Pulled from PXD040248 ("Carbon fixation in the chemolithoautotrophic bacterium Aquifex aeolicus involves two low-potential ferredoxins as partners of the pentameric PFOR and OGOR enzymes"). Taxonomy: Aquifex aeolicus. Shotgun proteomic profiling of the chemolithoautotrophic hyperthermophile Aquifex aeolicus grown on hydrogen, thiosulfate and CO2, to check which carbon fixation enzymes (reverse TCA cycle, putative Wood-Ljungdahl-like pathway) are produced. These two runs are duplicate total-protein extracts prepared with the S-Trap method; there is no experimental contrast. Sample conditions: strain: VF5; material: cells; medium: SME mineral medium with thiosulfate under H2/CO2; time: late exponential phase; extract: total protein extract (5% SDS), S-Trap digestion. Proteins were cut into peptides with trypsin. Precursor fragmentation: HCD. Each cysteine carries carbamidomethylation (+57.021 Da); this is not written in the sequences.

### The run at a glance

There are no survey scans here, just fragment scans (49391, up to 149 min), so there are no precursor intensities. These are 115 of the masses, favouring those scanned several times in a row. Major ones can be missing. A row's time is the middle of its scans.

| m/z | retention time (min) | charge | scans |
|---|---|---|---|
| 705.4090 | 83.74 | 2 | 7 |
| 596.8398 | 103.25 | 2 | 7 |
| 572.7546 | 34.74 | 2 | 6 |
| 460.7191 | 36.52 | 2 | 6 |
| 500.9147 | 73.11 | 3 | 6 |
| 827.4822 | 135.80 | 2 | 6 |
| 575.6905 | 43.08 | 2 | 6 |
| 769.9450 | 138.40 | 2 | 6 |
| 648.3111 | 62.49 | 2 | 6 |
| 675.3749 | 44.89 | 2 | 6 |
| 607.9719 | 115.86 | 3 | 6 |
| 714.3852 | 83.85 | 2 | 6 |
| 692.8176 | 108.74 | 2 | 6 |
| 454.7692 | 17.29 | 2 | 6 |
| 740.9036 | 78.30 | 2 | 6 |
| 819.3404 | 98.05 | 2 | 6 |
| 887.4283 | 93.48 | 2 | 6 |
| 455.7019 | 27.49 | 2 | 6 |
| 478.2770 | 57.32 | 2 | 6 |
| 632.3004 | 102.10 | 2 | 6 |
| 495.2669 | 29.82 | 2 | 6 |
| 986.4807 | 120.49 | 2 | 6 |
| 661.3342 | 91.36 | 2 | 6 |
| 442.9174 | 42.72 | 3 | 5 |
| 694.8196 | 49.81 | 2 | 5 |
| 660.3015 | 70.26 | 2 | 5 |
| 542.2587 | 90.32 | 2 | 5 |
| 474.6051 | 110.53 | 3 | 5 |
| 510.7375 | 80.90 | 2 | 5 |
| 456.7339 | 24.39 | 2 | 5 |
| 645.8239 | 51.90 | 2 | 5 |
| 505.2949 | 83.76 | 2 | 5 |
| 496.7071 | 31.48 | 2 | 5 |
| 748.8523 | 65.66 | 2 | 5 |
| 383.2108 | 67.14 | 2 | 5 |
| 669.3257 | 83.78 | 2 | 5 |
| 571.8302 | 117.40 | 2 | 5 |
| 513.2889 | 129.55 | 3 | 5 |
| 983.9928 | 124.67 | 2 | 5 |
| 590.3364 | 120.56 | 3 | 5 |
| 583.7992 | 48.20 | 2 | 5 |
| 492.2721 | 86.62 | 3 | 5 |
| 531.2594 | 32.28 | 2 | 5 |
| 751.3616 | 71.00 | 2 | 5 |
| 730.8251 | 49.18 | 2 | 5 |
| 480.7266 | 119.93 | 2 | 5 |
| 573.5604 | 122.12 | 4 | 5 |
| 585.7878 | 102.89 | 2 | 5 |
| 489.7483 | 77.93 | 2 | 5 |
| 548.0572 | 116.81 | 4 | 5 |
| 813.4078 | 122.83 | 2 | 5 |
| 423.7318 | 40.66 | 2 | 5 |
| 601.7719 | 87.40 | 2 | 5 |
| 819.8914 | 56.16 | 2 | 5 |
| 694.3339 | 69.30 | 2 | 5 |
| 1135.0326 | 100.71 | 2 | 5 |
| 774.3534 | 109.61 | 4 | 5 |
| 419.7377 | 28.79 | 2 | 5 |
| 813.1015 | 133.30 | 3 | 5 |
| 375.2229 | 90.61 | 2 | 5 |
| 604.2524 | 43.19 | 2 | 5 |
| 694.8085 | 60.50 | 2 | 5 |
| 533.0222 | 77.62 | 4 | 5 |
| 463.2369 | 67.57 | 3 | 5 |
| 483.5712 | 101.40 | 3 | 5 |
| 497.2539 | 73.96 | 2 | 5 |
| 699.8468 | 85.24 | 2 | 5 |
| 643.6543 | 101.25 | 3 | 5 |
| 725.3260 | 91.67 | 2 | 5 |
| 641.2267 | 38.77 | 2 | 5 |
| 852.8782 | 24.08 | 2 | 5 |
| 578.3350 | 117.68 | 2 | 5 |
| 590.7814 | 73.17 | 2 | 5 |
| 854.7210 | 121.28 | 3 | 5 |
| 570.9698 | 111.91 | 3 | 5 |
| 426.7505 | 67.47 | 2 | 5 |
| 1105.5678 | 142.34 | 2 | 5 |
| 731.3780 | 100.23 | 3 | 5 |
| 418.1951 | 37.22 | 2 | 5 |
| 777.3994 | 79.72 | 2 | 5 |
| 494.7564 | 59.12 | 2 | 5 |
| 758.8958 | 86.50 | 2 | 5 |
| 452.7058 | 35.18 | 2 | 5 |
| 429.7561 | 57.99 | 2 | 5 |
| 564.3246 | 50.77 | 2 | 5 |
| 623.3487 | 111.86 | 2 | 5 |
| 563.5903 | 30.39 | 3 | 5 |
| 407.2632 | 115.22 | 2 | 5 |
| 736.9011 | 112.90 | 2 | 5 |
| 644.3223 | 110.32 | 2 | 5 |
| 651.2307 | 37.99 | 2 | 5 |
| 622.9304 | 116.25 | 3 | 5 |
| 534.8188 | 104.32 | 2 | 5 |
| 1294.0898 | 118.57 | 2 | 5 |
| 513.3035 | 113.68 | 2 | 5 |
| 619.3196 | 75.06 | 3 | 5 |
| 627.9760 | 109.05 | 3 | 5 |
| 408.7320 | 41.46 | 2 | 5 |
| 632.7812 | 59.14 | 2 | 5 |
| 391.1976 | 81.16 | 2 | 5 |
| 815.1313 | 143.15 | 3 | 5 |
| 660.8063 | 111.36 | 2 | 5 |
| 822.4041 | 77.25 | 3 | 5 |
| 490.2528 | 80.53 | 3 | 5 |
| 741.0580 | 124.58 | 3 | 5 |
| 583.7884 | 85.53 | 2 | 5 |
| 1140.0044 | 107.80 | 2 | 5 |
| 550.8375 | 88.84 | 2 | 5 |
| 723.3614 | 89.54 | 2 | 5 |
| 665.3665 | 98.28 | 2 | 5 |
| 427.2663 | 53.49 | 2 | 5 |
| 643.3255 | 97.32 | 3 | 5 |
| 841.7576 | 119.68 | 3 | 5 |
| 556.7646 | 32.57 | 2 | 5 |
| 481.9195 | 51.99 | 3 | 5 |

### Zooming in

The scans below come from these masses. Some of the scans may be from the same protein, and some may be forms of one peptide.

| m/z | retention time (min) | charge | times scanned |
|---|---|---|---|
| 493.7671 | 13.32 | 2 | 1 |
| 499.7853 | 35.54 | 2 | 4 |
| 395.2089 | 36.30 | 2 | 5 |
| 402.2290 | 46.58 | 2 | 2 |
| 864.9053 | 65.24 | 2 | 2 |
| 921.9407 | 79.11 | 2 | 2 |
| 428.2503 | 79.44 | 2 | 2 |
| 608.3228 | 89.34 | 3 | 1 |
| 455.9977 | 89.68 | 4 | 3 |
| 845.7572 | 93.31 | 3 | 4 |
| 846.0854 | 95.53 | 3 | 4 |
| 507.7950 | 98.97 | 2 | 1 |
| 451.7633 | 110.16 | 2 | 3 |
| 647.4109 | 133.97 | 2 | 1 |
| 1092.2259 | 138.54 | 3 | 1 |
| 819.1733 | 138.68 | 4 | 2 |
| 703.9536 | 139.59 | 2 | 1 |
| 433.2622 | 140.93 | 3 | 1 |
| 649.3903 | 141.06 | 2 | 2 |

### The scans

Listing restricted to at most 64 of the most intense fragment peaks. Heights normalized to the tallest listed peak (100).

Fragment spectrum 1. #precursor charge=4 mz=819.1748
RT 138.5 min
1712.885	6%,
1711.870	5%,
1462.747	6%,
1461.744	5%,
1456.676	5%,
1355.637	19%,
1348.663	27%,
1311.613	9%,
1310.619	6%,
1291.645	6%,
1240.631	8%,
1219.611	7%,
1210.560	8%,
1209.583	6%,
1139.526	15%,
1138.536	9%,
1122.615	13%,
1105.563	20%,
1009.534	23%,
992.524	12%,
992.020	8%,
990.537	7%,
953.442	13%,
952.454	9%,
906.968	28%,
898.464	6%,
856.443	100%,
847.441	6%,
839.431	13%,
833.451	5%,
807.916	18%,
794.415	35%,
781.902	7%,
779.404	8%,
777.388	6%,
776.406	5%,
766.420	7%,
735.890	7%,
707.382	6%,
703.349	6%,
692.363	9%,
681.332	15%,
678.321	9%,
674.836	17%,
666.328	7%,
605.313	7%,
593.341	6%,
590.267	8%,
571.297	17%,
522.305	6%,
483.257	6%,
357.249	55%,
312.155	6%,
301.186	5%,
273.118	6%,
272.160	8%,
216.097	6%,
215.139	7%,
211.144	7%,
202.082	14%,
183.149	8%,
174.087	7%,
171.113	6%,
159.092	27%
Plausible peptides:
1) NSATGLHIPVDWGITPGSGPGHLGLFGYDPIK (very high)
Protein: Probable 2,3-bisphosphoglycerate-independent phosphoglycerate mutase (apgM, O66820)
Identified fragments: 159.092 (immonium W); 171.113 (int(GL)); 174.087 (a_2); 183.149 (int(IP-CO)); 202.082 (b_2); 211.144 (int(IP)); 215.139 (int(IT)); 272.160 (int(TGL)); 273.118 (b_3); 312.155 (int(PVD)); 357.249 (y_3); 571.297 (y_17³⁺); 666.328 (b_13-NH3²⁺); 674.836 (b_13²⁺); 681.332 (b_7); 692.363 (y_6); 707.382 (y_13²⁺); 735.890 (y_14²⁺); 766.420 (a_8); 776.406 (b_8-H2O); 777.388 (b_8-NH3); 779.404 (y_15²⁺); 781.902 (b_15²⁺); 794.415 (b_8); 807.916 (y_16²⁺); 839.431 (y_7); 847.441 (y_17-H2O²⁺); 856.443 (y_17²⁺); 906.968 (y_18²⁺); 990.537 (b_10); 992.020 (y_20²⁺); 992.524 (y_20²⁺ M+1); 1009.534 (y_9); 1105.563 (b_11); 1122.615 (y_10); 1240.631 (y_24²⁺); 1291.645 (b_12); 1348.663 (b_13); 1461.744 (b_14); 1462.747 (b_14 M+1); 1711.870 (y_17); 1712.885 (y_17 M+1)
Likely co-fragmented peptide: SAGLTAWGNIADGMFK/2 at m/z 819.90, with 216.097 (b_3); 952.454 (y_9); 1138.536 (y_10); 1310.619 (y_12)

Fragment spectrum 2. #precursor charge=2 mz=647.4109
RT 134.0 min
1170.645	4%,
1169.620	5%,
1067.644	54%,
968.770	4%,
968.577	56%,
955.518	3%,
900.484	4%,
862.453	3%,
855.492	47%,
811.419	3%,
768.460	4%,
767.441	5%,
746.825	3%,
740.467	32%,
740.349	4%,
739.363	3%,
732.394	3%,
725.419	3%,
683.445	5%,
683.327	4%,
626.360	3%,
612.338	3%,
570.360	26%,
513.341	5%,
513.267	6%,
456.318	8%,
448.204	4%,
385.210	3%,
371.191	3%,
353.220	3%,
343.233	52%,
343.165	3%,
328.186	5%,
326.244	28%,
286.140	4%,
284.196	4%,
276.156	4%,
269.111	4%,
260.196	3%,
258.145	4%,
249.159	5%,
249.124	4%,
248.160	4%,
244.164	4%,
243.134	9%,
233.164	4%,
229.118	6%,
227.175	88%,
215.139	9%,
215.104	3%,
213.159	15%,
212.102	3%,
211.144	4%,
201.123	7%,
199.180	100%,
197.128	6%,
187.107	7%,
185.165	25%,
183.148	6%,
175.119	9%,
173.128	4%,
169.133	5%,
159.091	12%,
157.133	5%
Plausible peptides:
1) LIVLDGLGGLPVK (very high)
Protein: Probable 2,3-bisphosphoglycerate-independent phosphoglycerate mutase (apgM, O66820)
Identified fragments: 169.133 (int(PV-CO)); 183.148 (int(LP-CO)); 185.165 (int(IV-CO)); 197.128 (int(PV)); 199.180 (a_2); 201.123 (int(LD-CO)); 211.144 (int(LP)); 213.159 (int(IV)); 227.175 (b_2); 229.118 (int(LD)); 286.140 (int(LDG)); 326.244 (b_3); 328.186 (int(VLD)); 343.233 (y_3); 385.210 (int(VLDG)); 456.318 (y_4); 513.341 (y_5); 570.360 (y_6); 683.445 (y_7); 740.467 (y_8); 855.492 (y_9); 968.577 (y_10); 1067.644 (y_11)

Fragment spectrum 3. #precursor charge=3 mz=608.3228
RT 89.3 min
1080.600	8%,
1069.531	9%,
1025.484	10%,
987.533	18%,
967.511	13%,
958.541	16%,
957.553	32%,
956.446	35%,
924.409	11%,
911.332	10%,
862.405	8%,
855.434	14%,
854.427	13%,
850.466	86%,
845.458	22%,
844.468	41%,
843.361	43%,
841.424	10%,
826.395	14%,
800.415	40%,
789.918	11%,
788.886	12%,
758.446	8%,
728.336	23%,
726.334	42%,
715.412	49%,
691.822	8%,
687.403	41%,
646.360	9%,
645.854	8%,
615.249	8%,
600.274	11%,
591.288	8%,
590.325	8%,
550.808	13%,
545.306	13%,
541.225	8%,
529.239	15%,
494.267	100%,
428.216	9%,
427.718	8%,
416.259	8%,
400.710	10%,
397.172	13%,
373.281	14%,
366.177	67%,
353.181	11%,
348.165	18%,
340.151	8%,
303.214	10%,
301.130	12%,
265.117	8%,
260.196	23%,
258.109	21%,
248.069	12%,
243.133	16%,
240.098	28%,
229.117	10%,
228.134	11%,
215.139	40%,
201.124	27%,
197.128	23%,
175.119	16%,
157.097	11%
Plausible peptides:
1) EIDGVQ[Deamidated]VIIKPGMEHR isolated at M+1 (moderate)
Protein: Probable 2,3-bisphosphoglycerate-independent phosphoglycerate mutase (apgM, O66820), if the peptide is right
Identified fragments: 175.119 (y_1); 215.139 (a_2); 243.133 (b_2); 340.151 (b_3-H2O); 397.172 (b_4-H2O); 427.718 (y_7²⁺); 428.216 (y_7²⁺ M+1); 645.854 (y_11-H2O²⁺); 646.360 (y_11-H2O²⁺ M+1); 726.334 (y_6); 854.427 (y_7); 855.434 (y_7 M+1); 967.511 (y_8); 1080.600 (y_9)

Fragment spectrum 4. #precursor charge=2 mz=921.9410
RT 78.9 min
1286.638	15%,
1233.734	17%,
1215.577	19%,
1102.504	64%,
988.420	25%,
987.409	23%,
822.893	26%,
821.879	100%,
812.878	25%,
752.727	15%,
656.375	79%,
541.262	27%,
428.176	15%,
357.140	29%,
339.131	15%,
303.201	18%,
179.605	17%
Plausible peptides:
1) LSPGSDAIN[Deamidated]DTDPQQVGK (high)
Protein: Probable 2,3-bisphosphoglycerate-independent phosphoglycerate mutase (apgM, O66820)
Identified fragments: 303.201 (y_3); 357.140 (int(PGSD)); 428.176 (int(PGSDA)); 541.262 (int(PGSDAI)); 656.375 (y_6); 812.878 (y_16-H2O²⁺); 821.879 (y_16²⁺); 1102.504 (y_10); 1215.577 (y_11); 1286.638 (y_12)

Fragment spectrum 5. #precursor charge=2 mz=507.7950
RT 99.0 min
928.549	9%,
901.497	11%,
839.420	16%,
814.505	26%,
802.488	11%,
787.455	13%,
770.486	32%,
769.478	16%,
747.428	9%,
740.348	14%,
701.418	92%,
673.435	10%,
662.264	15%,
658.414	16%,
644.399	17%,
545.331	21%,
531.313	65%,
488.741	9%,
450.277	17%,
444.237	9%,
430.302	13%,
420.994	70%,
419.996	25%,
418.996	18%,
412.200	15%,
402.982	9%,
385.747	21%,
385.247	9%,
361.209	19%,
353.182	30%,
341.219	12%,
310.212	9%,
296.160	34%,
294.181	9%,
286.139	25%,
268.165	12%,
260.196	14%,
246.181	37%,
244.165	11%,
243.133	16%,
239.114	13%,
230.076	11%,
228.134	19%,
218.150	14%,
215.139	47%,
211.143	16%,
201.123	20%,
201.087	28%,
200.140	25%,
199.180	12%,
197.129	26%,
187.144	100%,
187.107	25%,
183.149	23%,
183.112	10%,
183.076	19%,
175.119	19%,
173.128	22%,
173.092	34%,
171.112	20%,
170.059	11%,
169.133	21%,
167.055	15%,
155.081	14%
Plausible peptides:
1) EALGLGIDVK (very high)
Protein: Probable 2,3-bisphosphoglycerate-independent phosphoglycerate mutase (apgM, O66820)
Identified fragments: 173.092 (a_2); 183.076 (b_2-H2O); 201.087 (b_2); 228.134 (int(GLG)); 246.181 (y_2); 286.139 (int(GID)); 296.160 (b_3-H2O); 341.219 (int(LGLG)); 353.182 (b_4-H2O); 361.209 (y_3); 531.313 (y_5); 644.399 (y_6); 701.418 (y_7); 814.505 (y_8)

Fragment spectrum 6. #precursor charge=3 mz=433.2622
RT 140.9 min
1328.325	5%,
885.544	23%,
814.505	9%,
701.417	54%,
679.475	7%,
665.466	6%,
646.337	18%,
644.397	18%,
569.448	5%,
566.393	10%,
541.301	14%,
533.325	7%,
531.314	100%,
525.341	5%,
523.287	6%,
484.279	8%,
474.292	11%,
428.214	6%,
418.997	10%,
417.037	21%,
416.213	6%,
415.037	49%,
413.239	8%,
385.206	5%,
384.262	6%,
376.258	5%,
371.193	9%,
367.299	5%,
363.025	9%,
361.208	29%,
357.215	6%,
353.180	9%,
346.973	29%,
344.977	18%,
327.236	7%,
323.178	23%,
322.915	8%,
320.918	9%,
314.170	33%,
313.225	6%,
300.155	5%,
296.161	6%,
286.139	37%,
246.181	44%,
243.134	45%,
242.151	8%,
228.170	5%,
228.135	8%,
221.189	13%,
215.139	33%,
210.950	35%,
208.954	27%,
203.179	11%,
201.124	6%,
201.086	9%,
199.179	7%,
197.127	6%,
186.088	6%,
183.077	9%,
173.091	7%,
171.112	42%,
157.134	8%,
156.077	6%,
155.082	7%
Compared with scan 5, the neutral mass is about 283.19 Da heavier. Recurring here: that scan's y_2, y_3, y_5, y_6, y_7 and y_8. Shifted by that mass: scan 5's b_2 to 484.279 (b_5 here).
Plausible peptides:
1) GILEALGLGIDVK (very high)
Protein: Probable 2,3-bisphosphoglycerate-independent phosphoglycerate mutase (apgM, O66820)
Identified fragments: 171.112 (b_2); 228.135 (int(GLG)); 228.170 (y_2-H2O); 242.151 (int(ALG)); 246.181 (y_2); 286.139 (int(GID)); 296.161 (int(LEA-H2O)); 314.170 (int(LEA)); 361.208 (y_3); 371.193 (int(EALG)); 385.206 (int(GIDV)); 413.239 (b_4); 474.292 (y_4); 484.279 (b_5); 531.314 (y_5); 644.397 (y_6); 701.417 (y_7); 814.505 (y_8); 885.544 (y_9)

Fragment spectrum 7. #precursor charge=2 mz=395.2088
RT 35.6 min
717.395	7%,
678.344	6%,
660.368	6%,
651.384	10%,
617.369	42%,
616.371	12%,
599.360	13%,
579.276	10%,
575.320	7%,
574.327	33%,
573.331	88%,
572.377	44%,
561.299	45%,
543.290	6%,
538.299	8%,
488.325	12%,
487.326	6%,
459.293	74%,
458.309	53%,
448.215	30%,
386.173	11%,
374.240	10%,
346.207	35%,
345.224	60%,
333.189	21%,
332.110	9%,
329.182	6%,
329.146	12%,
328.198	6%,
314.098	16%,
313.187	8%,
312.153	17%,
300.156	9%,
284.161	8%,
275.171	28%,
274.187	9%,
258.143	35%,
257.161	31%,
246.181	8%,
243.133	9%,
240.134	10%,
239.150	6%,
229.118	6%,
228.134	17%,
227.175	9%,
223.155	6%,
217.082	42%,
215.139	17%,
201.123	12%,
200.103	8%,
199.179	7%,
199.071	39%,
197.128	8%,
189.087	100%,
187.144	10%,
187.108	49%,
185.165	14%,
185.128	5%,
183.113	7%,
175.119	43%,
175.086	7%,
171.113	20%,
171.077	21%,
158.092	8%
Plausible peptides:
1) DTDIAVR (very high)
Protein: Probable 2,3-bisphosphoglycerate-independent phosphoglycerate mutase (apgM, O66820)
Identified fragments: 158.092 (y_1-NH3); 175.119 (y_1); 189.087 (a_2); 199.071 (b_2-H2O); 217.082 (b_2); 257.161 (y_2-NH3); 274.187 (y_2); 300.156 (int(DIA)); 314.098 (b_3-H2O); 328.198 (y_3-NH3); 329.182 (y_6-NH3²⁺); 332.110 (b_3); 345.224 (y_3); 458.309 (y_4); 573.331 (y_5)

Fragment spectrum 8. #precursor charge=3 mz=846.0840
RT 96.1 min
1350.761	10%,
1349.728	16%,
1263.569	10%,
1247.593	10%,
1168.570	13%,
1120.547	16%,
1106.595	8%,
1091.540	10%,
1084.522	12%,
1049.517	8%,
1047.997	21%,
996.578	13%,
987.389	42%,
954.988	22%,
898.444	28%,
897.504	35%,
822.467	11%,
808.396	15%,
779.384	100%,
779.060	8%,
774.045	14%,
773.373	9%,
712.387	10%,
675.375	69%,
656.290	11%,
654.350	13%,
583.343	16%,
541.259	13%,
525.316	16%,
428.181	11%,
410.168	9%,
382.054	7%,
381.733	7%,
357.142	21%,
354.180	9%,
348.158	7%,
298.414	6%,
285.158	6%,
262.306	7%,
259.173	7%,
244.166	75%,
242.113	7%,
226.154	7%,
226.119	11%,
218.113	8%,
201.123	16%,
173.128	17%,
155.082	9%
Against scan 4, this peptide measures about 693.36 Da heavier. Shifted by that mass, divided by the ion's charge: scan 4's y_3 to 996.578 (y_9 here), y_6 to 1349.728 (y_12 here), y_16²⁺ to 1168.570 (y_22²⁺ here).
Plausible peptides:
1) LSPGSDAIN[Deamidated]DTDPQQVGKEPLEPK (high)
Protein: Probable 2,3-bisphosphoglycerate-independent phosphoglycerate mutase (apgM, O66820)
Identified fragments: 155.082 (int(PG)); 173.128 (a_2); 201.123 (b_2); 226.119 (int(PQ)); 226.154 (y_2-H2O); 242.113 (int(SPG)); 244.166 (y_2); 285.158 (int(QVG)); 354.180 (int(PQQ)); 357.142 (int(PGSD)); 428.181 (int(PGSDA)); 541.259 (int(PGSDAI)); 583.343 (y_5); 675.375 (y_12²⁺); 712.387 (y_6); 779.384 (y_22³⁺); 808.396 (y_23³⁺); 822.467 (y_7-H2O); 897.504 (y_8); 898.444 (y_16²⁺); 954.988 (y_17²⁺); 996.578 (y_9); 1047.997 (y_19²⁺); 1091.540 (y_20²⁺); 1168.570 (y_22²⁺); 1349.728 (y_12)

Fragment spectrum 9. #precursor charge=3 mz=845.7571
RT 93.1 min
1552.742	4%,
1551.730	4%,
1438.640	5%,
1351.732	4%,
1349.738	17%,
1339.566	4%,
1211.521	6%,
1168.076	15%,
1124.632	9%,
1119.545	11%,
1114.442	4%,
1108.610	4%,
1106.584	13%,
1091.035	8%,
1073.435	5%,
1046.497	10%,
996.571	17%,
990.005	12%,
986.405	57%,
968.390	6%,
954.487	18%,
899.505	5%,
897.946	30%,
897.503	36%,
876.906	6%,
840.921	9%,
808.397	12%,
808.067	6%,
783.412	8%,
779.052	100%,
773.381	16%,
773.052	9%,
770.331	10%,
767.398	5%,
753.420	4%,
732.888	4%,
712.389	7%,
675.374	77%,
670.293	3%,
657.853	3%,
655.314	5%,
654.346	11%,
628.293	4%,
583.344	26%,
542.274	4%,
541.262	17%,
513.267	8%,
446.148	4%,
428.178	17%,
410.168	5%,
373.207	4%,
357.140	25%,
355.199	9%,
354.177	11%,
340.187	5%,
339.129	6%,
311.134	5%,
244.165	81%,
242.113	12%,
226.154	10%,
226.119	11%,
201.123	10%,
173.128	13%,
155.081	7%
Compared with scan 8, this peptide measures about 0.98 Da lighter. Recurring here: that scan's b_2, y_2, y_5, y_6, y_8, y_9, y_12 and y_12²⁺. Moved by the same mass, divided by the ion's charge: that scan's y_16²⁺ to 897.946, y_17²⁺ to 954.487, y_20²⁺ to 1091.035, y_22²⁺ to 1168.076, y_22³⁺ to 779.052.
Plausible peptides:
1) LSPGSDAINDTDPQQVGKEPLEPK (very high)
Protein: Probable 2,3-bisphosphoglycerate-independent phosphoglycerate mutase (apgM, O66820)
Identified fragments: 155.081 (int(PG)); 173.128 (a_2); 201.123 (b_2); 226.119 (int(PQ)); 226.154 (y_2-H2O); 242.113 (int(SPG)); 244.165 (y_2); 340.187 (int(EPL)); 354.177 (int(PQQ)); 355.199 (b_4); 357.140 (int(PGSD)); 373.207 (y_3); 428.178 (int(PGSDA)); 446.148 (int(NDTD)); 541.262 (int(PGSDAI)); 583.344 (y_5); 628.293 (b_7); 675.374 (y_12²⁺); 712.389 (y_6); 732.888 (y_13²⁺); 779.052 (y_22³⁺); 783.412 (y_14²⁺); 808.067 (y_23³⁺); 808.397 (y_23³⁺ M+1); 840.921 (y_15²⁺); 897.503 (y_8); 897.946 (y_16²⁺); 954.487 (y_17²⁺); 990.005 (y_18²⁺); 996.571 (y_9); 1091.035 (y_20²⁺); 1119.545 (y_21²⁺); 1124.632 (y_10); 1168.076 (y_22²⁺); 1349.738 (y_12)

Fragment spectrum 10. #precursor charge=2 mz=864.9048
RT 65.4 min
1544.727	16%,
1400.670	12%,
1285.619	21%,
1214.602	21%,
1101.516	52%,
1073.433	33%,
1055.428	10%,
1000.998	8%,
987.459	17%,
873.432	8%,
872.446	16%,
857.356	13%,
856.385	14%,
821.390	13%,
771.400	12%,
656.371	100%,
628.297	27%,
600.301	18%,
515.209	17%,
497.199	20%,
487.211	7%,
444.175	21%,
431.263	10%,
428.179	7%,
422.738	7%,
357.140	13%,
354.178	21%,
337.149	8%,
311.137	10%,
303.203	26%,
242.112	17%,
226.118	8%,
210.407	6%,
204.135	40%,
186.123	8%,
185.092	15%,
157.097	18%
Compared with scan 4, this peptide measures about 114.07 Da lighter. Recurring here: that scan's y_3 and y_6. Shifted by that mass: that scan's y_11 to 1101.516 (y_10 here).
Plausible peptides:
1) SPGSDAINDTDPQQVGK (very high)
Protein: Probable 2,3-bisphosphoglycerate-independent phosphoglycerate mutase (apgM, O66820)
Identified fragments: 157.097 (a_2); 185.092 (b_2); 186.123 (y_2-H2O); 204.135 (y_2); 226.118 (int(PQ)); 242.112 (b_3); 303.203 (y_3); 311.137 (b_4-H2O); 354.178 (int(PQQ)); 357.140 (int(PGSD)); 428.179 (int(PGSDA)); 431.263 (y_4); 444.175 (b_5); 487.211 (a_6); 497.199 (b_6-H2O); 515.209 (b_6); 600.301 (a_7); 628.297 (b_7); 656.371 (y_6); 771.400 (y_7); 821.390 (y_16²⁺); 856.385 (precursor-NH3²⁺); 857.356 (b_9); 872.446 (y_8); 987.459 (y_9); 1055.428 (b_11-H2O); 1073.433 (b_11); 1101.516 (y_10); 1214.602 (y_11); 1285.619 (y_12); 1400.670 (y_13); 1544.727 (y_15)

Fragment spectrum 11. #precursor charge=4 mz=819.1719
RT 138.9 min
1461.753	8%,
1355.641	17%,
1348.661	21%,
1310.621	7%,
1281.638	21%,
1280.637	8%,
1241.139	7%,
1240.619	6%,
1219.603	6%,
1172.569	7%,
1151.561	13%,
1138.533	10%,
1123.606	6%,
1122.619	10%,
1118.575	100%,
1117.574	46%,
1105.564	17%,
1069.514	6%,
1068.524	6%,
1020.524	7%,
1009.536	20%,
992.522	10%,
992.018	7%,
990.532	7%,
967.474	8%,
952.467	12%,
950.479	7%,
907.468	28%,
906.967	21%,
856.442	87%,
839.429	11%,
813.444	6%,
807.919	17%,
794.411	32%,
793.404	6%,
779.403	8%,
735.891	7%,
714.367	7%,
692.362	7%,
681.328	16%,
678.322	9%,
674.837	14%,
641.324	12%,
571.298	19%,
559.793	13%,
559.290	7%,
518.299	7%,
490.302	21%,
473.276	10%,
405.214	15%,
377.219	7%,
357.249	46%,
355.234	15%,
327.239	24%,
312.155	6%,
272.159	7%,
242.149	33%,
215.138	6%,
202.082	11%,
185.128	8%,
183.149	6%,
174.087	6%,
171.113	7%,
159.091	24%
Same precursor as scan 1 and at about the same time. The peaks in common include scan 1's y_10, y_14²⁺, y_15²⁺, y_16²⁺, y_17²⁺, y_17³⁺, y_18²⁺ and y_20²⁺.
Plausible peptides:
1) NSATGLHIPVDWGITPGSGPGHLGLFGYDPIK (very high)
Protein: Probable 2,3-bisphosphoglycerate-independent phosphoglycerate mutase (apgM, O66820)
Identified fragments: 159.091 (immonium W); 171.113 (int(GL)); 174.087 (a_2); 202.082 (b_2); 215.138 (int(IT)); 272.159 (int(TGL)); 312.155 (int(PVD)); 357.249 (y_3); 571.298 (y_17³⁺); 674.837 (b_13²⁺); 681.328 (b_7); 692.362 (y_6); 735.891 (y_14²⁺); 779.403 (y_15²⁺); 794.411 (b_8); 807.919 (y_16²⁺); 839.429 (y_7); 856.442 (y_17²⁺); 906.967 (y_18²⁺); 907.468 (y_18²⁺ M+1); 990.532 (b_10); 992.018 (y_20²⁺); 992.522 (y_20²⁺ M+1); 1009.536 (y_9); 1105.564 (b_11); 1122.619 (y_10); 1348.661 (b_13); 1461.753 (b_14)

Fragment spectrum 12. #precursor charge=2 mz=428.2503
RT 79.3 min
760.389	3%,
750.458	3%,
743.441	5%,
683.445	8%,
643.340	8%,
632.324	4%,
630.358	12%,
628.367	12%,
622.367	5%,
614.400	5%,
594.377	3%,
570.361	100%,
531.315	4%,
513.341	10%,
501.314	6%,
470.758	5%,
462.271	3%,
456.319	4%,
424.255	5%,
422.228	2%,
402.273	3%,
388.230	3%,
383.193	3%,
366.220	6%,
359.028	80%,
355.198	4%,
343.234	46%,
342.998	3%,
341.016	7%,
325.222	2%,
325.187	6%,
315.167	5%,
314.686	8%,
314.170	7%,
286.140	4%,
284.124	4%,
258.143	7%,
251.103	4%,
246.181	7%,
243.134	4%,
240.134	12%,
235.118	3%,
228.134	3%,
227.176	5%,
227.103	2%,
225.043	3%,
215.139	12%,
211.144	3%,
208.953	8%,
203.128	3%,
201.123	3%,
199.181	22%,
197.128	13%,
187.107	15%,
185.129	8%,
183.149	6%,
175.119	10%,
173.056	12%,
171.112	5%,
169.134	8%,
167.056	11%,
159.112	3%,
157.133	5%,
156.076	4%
Against scan 2, this peptide measures about 438.32 Da lighter. Recurring here: that scan's y_3, y_4, y_5, y_6 and y_7.
Plausible peptides:
1) DGLGGLPVK (very high)
Protein: Probable 2,3-bisphosphoglycerate-independent phosphoglycerate mutase (apgM, O66820)
Identified fragments: 173.056 (b_2); 228.134 (int(GLG)); 246.181 (y_2); 258.143 (a_3); 286.140 (b_3); 325.187 (int(GGLP)); 325.222 (y_3-H2O); 343.234 (y_3); 456.319 (y_4); 513.341 (y_5); 570.361 (y_6); 683.445 (y_7)

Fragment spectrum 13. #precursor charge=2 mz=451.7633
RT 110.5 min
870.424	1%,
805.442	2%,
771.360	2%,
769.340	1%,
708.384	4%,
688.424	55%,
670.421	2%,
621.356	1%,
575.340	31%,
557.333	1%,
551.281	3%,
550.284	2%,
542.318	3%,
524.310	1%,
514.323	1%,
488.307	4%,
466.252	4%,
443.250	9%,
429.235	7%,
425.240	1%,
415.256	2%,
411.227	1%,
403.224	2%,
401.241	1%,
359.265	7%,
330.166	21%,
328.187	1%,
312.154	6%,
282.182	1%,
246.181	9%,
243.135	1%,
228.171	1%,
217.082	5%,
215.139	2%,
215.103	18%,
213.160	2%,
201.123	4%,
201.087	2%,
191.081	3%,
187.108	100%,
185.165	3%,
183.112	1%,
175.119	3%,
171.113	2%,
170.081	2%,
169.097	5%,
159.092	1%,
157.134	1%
Plausible peptides:
1) DVISELVK (very high)
Protein: Probable 2,3-bisphosphoglycerate-independent phosphoglycerate mutase (apgM, O66820)
Identified fragments: 183.112 (int(IS-H2O)); 185.165 (int(VI-CO)); 187.108 (a_2); 201.123 (int(IS)); 213.160 (int(VI)); 215.103 (b_2); 215.139 (int(EL-CO)); 217.082 (int(SE)); 228.171 (y_2-H2O); 243.135 (int(EL)); 246.181 (y_2); 312.154 (int(ISE-H2O)); 328.187 (b_3); 330.166 (int(ISE)); 359.265 (y_3); 429.235 (int(VISE)); 443.250 (precursor-NH3²⁺); 488.307 (y_4); 557.333 (y_5-H2O); 575.340 (y_5); 688.424 (y_6)

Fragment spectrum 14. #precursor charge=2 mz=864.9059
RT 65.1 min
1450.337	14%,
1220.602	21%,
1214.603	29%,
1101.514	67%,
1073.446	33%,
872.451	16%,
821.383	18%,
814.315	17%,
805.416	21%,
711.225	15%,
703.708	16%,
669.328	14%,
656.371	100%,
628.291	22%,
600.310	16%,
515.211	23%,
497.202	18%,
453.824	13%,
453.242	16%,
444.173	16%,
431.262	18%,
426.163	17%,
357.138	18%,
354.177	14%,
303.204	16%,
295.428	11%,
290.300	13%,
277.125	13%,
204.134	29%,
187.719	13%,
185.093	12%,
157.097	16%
Same precursor as scan 10 and at about the same time. Recurring here: scan 10's y_2, y_3, y_4, y_6, y_8, y_10, y_11 and y_16²⁺.
Plausible peptides:
1) SPGSDAINDTDPQQVGK (very high)
Protein: Probable 2,3-bisphosphoglycerate-independent phosphoglycerate mutase (apgM, O66820)
Identified fragments: 157.097 (a_2); 185.093 (b_2); 204.134 (y_2); 303.204 (y_3); 354.177 (int(PQQ)); 357.138 (int(PGSD)); 426.163 (b_5-H2O); 431.262 (y_4); 444.173 (b_5); 497.202 (b_6-H2O); 515.211 (b_6); 628.291 (b_7); 656.371 (y_6); 821.383 (y_16²⁺); 872.451 (y_8); 1073.446 (b_11); 1101.514 (y_10); 1214.603 (y_11)

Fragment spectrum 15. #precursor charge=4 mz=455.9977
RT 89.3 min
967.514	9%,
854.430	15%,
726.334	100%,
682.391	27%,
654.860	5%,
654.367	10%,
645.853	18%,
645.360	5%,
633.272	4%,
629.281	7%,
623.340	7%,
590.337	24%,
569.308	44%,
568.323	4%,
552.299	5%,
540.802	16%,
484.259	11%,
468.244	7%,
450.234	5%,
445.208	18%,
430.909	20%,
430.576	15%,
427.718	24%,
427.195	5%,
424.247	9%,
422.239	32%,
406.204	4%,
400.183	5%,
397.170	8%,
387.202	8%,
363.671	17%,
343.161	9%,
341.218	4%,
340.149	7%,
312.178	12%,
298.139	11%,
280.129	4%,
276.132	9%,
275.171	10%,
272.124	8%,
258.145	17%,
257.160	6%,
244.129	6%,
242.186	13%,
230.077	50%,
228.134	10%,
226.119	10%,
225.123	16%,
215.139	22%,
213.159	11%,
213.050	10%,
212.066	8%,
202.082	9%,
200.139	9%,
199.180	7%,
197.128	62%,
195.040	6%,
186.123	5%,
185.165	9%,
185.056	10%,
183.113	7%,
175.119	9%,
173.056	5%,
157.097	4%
Plausible peptides:
1) EIDGVQVIIKPGMEHR (very high)
Protein: Probable 2,3-bisphosphoglycerate-independent phosphoglycerate mutase (apgM, O66820)
Identified fragments: 175.119 (y_1); 215.139 (a_2); 225.123 (b_2-H2O); 272.124 (int(DGV)); 312.178 (y_2); 340.149 (b_3-H2O); 341.218 (int(QVI)); 363.671 (y_6²⁺); 397.170 (b_4-H2O); 400.183 (int(DGVQ)); 427.718 (y_7²⁺); 484.259 (y_8²⁺); 540.802 (y_9²⁺); 590.337 (y_10²⁺); 629.281 (y_5); 645.360 (y_11-H2O²⁺); 645.853 (y_11-NH3²⁺); 654.367 (y_11²⁺); 726.334 (y_6); 854.430 (y_7); 967.514 (y_8)

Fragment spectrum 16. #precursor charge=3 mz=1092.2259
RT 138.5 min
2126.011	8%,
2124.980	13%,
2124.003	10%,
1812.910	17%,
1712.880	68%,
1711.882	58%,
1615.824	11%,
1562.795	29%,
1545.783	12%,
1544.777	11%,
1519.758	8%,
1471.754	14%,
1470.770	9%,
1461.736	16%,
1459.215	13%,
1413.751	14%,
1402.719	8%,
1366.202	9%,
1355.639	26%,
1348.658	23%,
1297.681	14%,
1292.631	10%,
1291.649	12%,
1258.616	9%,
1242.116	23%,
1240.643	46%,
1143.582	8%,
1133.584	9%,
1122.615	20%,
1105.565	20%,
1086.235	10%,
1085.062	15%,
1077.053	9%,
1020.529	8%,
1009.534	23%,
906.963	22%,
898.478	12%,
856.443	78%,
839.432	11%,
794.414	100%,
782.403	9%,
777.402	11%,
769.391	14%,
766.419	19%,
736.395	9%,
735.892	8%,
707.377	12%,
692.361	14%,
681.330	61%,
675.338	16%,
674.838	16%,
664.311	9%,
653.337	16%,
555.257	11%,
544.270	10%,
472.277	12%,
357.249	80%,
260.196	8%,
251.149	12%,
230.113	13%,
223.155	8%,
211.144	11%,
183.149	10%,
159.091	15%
Plausible peptides:
1) NSATGLHIPVDWGITPGSGPGHLGLFGYDPIK isolated at M+1 (very high)
Protein: Probable 2,3-bisphosphoglycerate-independent phosphoglycerate mutase (apgM, O66820)
Identified fragments: 159.091 (immonium W); 183.149 (int(IP-CO)); 211.144 (int(IP)); 223.155 (int(LH-CO)); 230.113 (int(ATG)); 251.149 (int(LH)); 260.196 (y_2); 357.249 (y_3); 472.277 (y_4); 544.270 (b_6); 555.257 (int(PVDWG)); 653.337 (a_7); 664.311 (b_7-NH3); 674.838 (b_13²⁺); 675.338 (y_6-NH3); 681.330 (b_7); 692.361 (y_6); 707.377 (y_13²⁺); 735.892 (y_14²⁺); 736.395 (y_14²⁺ M+1); 766.419 (a_8); 794.414 (b_8); 839.432 (y_7); 856.443 (y_17²⁺); 906.963 (y_18²⁺); 1009.534 (y_9); 1085.062 (y_21²⁺); 1105.565 (b_11); 1122.615 (y_10); 1240.643 (y_24²⁺); 1291.649 (b_12); 1348.658 (b_13); 1413.751 (y_13); 1459.215 (b_29²⁺); 1461.736 (b_14); 1470.770 (y_14); 1544.777 (b_15-H2O); 1545.783 (b_15-NH3); 1562.795 (b_15); 1711.882 (y_17); 1712.880 (y_17 M+1); 1812.910 (y_18)

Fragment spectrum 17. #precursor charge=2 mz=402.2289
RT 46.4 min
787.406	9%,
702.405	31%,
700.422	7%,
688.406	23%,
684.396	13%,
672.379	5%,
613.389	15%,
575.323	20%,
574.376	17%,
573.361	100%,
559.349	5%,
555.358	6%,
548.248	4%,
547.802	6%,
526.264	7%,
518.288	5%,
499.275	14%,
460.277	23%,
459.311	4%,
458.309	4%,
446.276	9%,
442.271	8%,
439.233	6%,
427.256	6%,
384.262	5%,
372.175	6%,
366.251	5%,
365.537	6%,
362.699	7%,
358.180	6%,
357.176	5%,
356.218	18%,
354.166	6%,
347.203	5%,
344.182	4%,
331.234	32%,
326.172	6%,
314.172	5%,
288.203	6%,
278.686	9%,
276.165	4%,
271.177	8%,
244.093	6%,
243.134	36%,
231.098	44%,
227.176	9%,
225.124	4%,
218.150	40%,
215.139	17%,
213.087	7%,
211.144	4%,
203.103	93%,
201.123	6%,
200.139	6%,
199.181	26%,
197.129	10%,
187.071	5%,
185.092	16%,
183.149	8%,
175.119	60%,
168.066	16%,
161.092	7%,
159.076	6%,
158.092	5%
Plausible peptides:
1) TELELAK (very high)
Protein: Probable 2,3-bisphosphoglycerate-independent phosphoglycerate mutase (apgM, O66820)
Identified fragments: 200.139 (y_2-H2O); 201.123 (y_2-NH3); 203.103 (a_2); 213.087 (b_2-H2O); 215.139 (int(EL-CO)); 218.150 (y_2); 225.124 (int(EL-H2O)); 231.098 (b_2); 243.134 (int(EL)); 314.172 (int(ELA)); 326.172 (b_3-H2O); 331.234 (y_3); 344.182 (b_3); 354.166 (int(ELE-H2O)); 356.218 (int(LEL)); 372.175 (int(ELE)); 427.256 (int(LELA)); 442.271 (y_4-H2O); 460.277 (y_4); 573.361 (y_5); 684.396 (y_6-H2O); 702.405 (y_6)

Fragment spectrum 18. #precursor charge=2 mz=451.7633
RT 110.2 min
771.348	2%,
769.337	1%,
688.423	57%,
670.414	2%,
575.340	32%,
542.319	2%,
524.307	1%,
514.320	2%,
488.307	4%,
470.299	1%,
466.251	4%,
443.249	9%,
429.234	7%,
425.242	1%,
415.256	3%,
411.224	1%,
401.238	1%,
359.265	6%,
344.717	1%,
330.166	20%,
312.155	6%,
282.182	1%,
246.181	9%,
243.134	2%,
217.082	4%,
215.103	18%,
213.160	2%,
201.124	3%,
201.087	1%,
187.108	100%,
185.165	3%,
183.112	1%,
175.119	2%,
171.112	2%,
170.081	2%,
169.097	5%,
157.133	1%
The same precursor as scan 13 and at about the same time. Recurring here: scan 13's b_2, y_2, y_3, y_4, y_5 and y_6.
Plausible peptides:
1) DVISELVK (very high)
Protein: Probable 2,3-bisphosphoglycerate-independent phosphoglycerate mutase (apgM, O66820)
Identified fragments: 183.112 (int(IS-H2O)); 185.165 (int(VI-CO)); 187.108 (a_2); 201.124 (int(IS)); 213.160 (int(VI)); 215.103 (b_2); 217.082 (int(SE)); 243.134 (int(EL)); 246.181 (y_2); 312.155 (int(ISE-H2O)); 330.166 (int(ISE)); 344.717 (y_6²⁺); 359.265 (y_3); 429.234 (int(VISE)); 443.249 (precursor-NH3²⁺); 470.299 (y_4-H2O); 488.307 (y_4); 575.340 (y_5); 670.414 (y_6-H2O); 688.423 (y_6)

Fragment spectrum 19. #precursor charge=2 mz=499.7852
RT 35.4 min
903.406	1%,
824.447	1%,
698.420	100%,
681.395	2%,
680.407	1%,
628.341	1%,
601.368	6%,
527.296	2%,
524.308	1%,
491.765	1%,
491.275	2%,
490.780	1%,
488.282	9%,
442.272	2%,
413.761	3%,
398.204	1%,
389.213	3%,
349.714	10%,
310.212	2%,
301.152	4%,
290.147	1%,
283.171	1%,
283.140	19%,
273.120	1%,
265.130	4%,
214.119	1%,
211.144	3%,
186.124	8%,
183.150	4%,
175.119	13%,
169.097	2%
Plausible peptides:
1) N[Deamidated]GKPIVVDR (very high)
Protein: Probable 2,3-bisphosphoglycerate-independent phosphoglycerate mutase (apgM, O66820)
Identified fragments: 175.119 (y_1); 183.150 (int(PI-CO)); 186.124 (int(GK)); 211.144 (int(PI)); 273.120 (y_2-NH3); 283.140 (b_3-H2O); 290.147 (y_2); 301.152 (b_3); 310.212 (int(PIV)); 349.714 (y_6²⁺); 389.213 (y_3); 398.204 (b_4); 413.761 (y_7²⁺); 442.272 (y_8²⁺); 488.282 (y_4); 490.780 (precursor-H2O²⁺); 491.275 (precursor-NH3²⁺); 524.308 (int(PIVVD)); 601.368 (y_5); 680.407 (y_6-H2O); 681.395 (y_6-NH3); 698.420 (y_6); 824.447 (b_8)

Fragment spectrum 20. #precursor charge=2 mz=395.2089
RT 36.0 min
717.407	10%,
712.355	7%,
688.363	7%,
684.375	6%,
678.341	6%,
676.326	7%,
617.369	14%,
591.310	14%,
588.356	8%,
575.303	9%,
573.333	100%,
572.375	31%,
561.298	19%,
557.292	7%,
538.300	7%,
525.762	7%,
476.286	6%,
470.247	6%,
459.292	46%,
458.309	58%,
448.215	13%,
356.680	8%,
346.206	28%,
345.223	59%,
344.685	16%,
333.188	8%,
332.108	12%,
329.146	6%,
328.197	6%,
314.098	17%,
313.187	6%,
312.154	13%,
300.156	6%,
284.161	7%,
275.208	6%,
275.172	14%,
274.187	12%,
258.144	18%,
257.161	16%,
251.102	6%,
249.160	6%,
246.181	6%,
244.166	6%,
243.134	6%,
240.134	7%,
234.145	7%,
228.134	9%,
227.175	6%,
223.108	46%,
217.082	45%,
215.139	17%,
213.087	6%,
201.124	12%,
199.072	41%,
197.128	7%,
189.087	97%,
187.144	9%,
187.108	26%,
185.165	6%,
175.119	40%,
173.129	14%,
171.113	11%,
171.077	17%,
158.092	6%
The same precursor as scan 7 and at about the same time. Recurring here: that scan's b_2, b_3, y_1, y_2, y_3, y_4 and y_5.
Plausible peptides:
1) DTDIAVR (very high)
Protein: Probable 2,3-bisphosphoglycerate-independent phosphoglycerate mutase (apgM, O66820)
Identified fragments: 158.092 (y_1-NH3); 171.113 (int(AV)); 175.119 (y_1); 189.087 (a_2); 199.072 (b_2-H2O); 217.082 (b_2); 257.161 (y_2-NH3); 274.187 (y_2); 300.156 (int(DIA)); 314.098 (b_3-H2O); 328.197 (y_3-NH3); 332.108 (b_3); 345.223 (y_3); 458.309 (y_4); 573.333 (y_5)

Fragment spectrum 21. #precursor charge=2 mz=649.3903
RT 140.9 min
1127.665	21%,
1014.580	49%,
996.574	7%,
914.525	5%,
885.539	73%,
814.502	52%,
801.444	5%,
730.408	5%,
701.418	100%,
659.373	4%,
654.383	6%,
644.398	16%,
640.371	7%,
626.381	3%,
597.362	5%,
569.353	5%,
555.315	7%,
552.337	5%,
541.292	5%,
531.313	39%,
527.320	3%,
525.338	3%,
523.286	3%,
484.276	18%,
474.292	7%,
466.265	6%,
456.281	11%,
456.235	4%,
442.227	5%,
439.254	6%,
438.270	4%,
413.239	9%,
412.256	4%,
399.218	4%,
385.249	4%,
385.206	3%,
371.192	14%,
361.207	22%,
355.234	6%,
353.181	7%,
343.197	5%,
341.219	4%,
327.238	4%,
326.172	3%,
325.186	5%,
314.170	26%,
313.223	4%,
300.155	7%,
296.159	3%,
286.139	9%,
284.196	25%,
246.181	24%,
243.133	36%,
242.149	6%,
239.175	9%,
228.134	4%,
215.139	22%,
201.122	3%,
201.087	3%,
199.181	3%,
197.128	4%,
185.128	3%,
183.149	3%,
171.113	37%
Same neutral mass as scan 6, at another charge and at about the same time. The peaks in common include that scan's y_2, y_3, y_4, y_5, y_6, y_7, y_8 and y_9.
Plausible peptides:
1) GILEALGLGIDVK (very high)
Protein: Probable 2,3-bisphosphoglycerate-independent phosphoglycerate mutase (apgM, O66820)
Identified fragments: 171.113 (b_2); 185.128 (int(AL)); 201.087 (int(EA)); 215.139 (int(LE-CO)); 228.134 (int(GLG)); 242.149 (int(ALG)); 243.133 (int(LE)); 246.181 (y_2); 284.196 (b_3); 286.139 (int(GID)); 296.159 (int(LEA-H2O)); 314.170 (int(LEA)); 341.219 (int(LGLG)); 343.197 (y_3-H2O); 355.234 (int(ALGL)); 361.207 (y_3); 371.192 (int(EALG)); 385.206 (int(GIDV)); 413.239 (b_4); 456.281 (y_4-H2O); 466.265 (b_5-H2O); 474.292 (y_4); 484.276 (b_5); 531.313 (y_5); 597.362 (b_6); 626.381 (y_6-H2O); 644.398 (y_6); 654.383 (b_7); 701.418 (y_7); 814.502 (y_8); 885.539 (y_9); 996.574 (y_10-H2O); 1014.580 (y_10); 1127.665 (y_11)

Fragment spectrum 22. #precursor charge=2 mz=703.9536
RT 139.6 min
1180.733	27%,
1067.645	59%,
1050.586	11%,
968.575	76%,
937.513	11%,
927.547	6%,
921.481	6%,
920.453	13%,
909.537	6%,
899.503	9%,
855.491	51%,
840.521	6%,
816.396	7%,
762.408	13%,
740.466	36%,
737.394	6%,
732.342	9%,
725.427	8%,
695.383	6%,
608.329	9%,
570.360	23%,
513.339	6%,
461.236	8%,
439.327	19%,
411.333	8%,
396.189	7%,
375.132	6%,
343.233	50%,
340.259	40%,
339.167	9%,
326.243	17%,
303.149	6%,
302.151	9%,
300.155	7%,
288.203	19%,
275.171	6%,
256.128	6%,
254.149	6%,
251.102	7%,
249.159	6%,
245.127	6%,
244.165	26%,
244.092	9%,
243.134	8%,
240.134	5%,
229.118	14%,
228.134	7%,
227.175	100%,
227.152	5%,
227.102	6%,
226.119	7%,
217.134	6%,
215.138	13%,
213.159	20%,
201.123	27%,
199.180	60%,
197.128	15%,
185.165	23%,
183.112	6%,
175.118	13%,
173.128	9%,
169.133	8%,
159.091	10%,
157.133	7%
Compared with scan 2, this peptide measures about 113.09 Da heavier. Shared peaks include that scan's b_2, y_3, y_5, y_6, y_8, y_9, y_10 and y_11. Moved by the same mass: scan 2's b_3 to 439.327 (b_4 here).
Plausible peptides:
1) LLIVLDGLGGLPVK (very high)
Protein: Probable 2,3-bisphosphoglycerate-independent phosphoglycerate mutase (apgM, O66820)
Identified fragments: 169.133 (int(PV-CO)); 185.165 (int(IV-CO)); 197.128 (int(PV)); 199.180 (a_2); 201.123 (int(LD-CO)); 213.159 (int(IV)); 227.175 (b_2); 228.134 (int(GLG)); 229.118 (int(LD)); 326.243 (int(LIV)); 340.259 (b_3); 343.233 (y_3); 411.333 (a_4); 439.327 (b_4); 513.339 (y_5); 570.360 (y_6); 740.466 (y_8); 855.491 (y_9); 968.575 (y_10); 1067.645 (y_11); 1180.733 (y_12)

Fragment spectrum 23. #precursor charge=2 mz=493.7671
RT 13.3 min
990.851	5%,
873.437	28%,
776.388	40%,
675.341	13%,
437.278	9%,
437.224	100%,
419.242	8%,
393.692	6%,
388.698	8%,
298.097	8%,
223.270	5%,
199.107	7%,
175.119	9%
Plausible peptides:
1) IPTEENKR (very high)
Protein: Probable 2,3-bisphosphoglycerate-independent phosphoglycerate mutase (apgM, O66820)
Identified fragments: 175.119 (y_1); 199.107 (int(PT)); 388.698 (y_6²⁺); 437.224 (y_7²⁺); 675.341 (y_5); 776.388 (y_6); 873.437 (y_7)

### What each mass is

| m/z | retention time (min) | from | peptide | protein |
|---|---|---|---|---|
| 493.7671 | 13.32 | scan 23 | IPTEENKR | apgM |
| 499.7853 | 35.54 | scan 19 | N[Deamidated]GKPIVVDR | apgM |
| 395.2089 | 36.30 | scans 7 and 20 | DTDIAVR | apgM |
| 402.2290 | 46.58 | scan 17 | TELELAK | apgM |
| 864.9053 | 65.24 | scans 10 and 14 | SPGSDAINDTDPQQVGK | apgM |
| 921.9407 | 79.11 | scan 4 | LSPGSDAIN[Deamidated]DTDPQQVGK | apgM |
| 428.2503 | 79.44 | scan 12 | DGLGGLPVK | apgM |
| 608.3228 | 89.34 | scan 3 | EIDGVQ[Deamidated]VIIKPGMEHR isolated at M+1 (uncertain) | apgM, if the peptide is right |
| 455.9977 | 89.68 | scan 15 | EIDGVQVIIKPGMEHR | apgM |
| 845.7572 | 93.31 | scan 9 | LSPGSDAINDTDPQQVGKEPLEPK | apgM |
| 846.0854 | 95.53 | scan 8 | LSPGSDAIN[Deamidated]DTDPQQVGKEPLEPK | apgM |
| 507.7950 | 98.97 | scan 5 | EALGLGIDVK | apgM |
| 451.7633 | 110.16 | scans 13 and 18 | DVISELVK | apgM |
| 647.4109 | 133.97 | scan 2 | LIVLDGLGGLPVK | apgM |
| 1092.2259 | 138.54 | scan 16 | NSATGLHIPVDWGITPGSGPGHLGLFGYDPIK isolated at M+1 | apgM |
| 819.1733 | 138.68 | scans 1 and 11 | NSATGLHIPVDWGITPGSGPGHLGLFGYDPIK | apgM |
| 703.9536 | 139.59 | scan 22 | LLIVLDGLGGLPVK | apgM |
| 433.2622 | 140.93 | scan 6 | GILEALGLGIDVK | apgM |
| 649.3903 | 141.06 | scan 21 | GILEALGLGIDVK | apgM |

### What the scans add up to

- Scans 1, 2, 4, 5, 6, 7, 8, 9, 10, 11, 12, 13, 14, 15, 16, 17, 18, 19, 20, 21, 22 and 23: 15 peptides of Probable 2,3-bisphosphoglycerate-independent phosphoglycerate mutase (apgM, O66820). These scans cover residues 2-9, 16-29, 33-39, 49-80, 86-105, 115-123, 128-135, 146-161 and 172-195 of its 407 residues. Scan 3 may belong here too.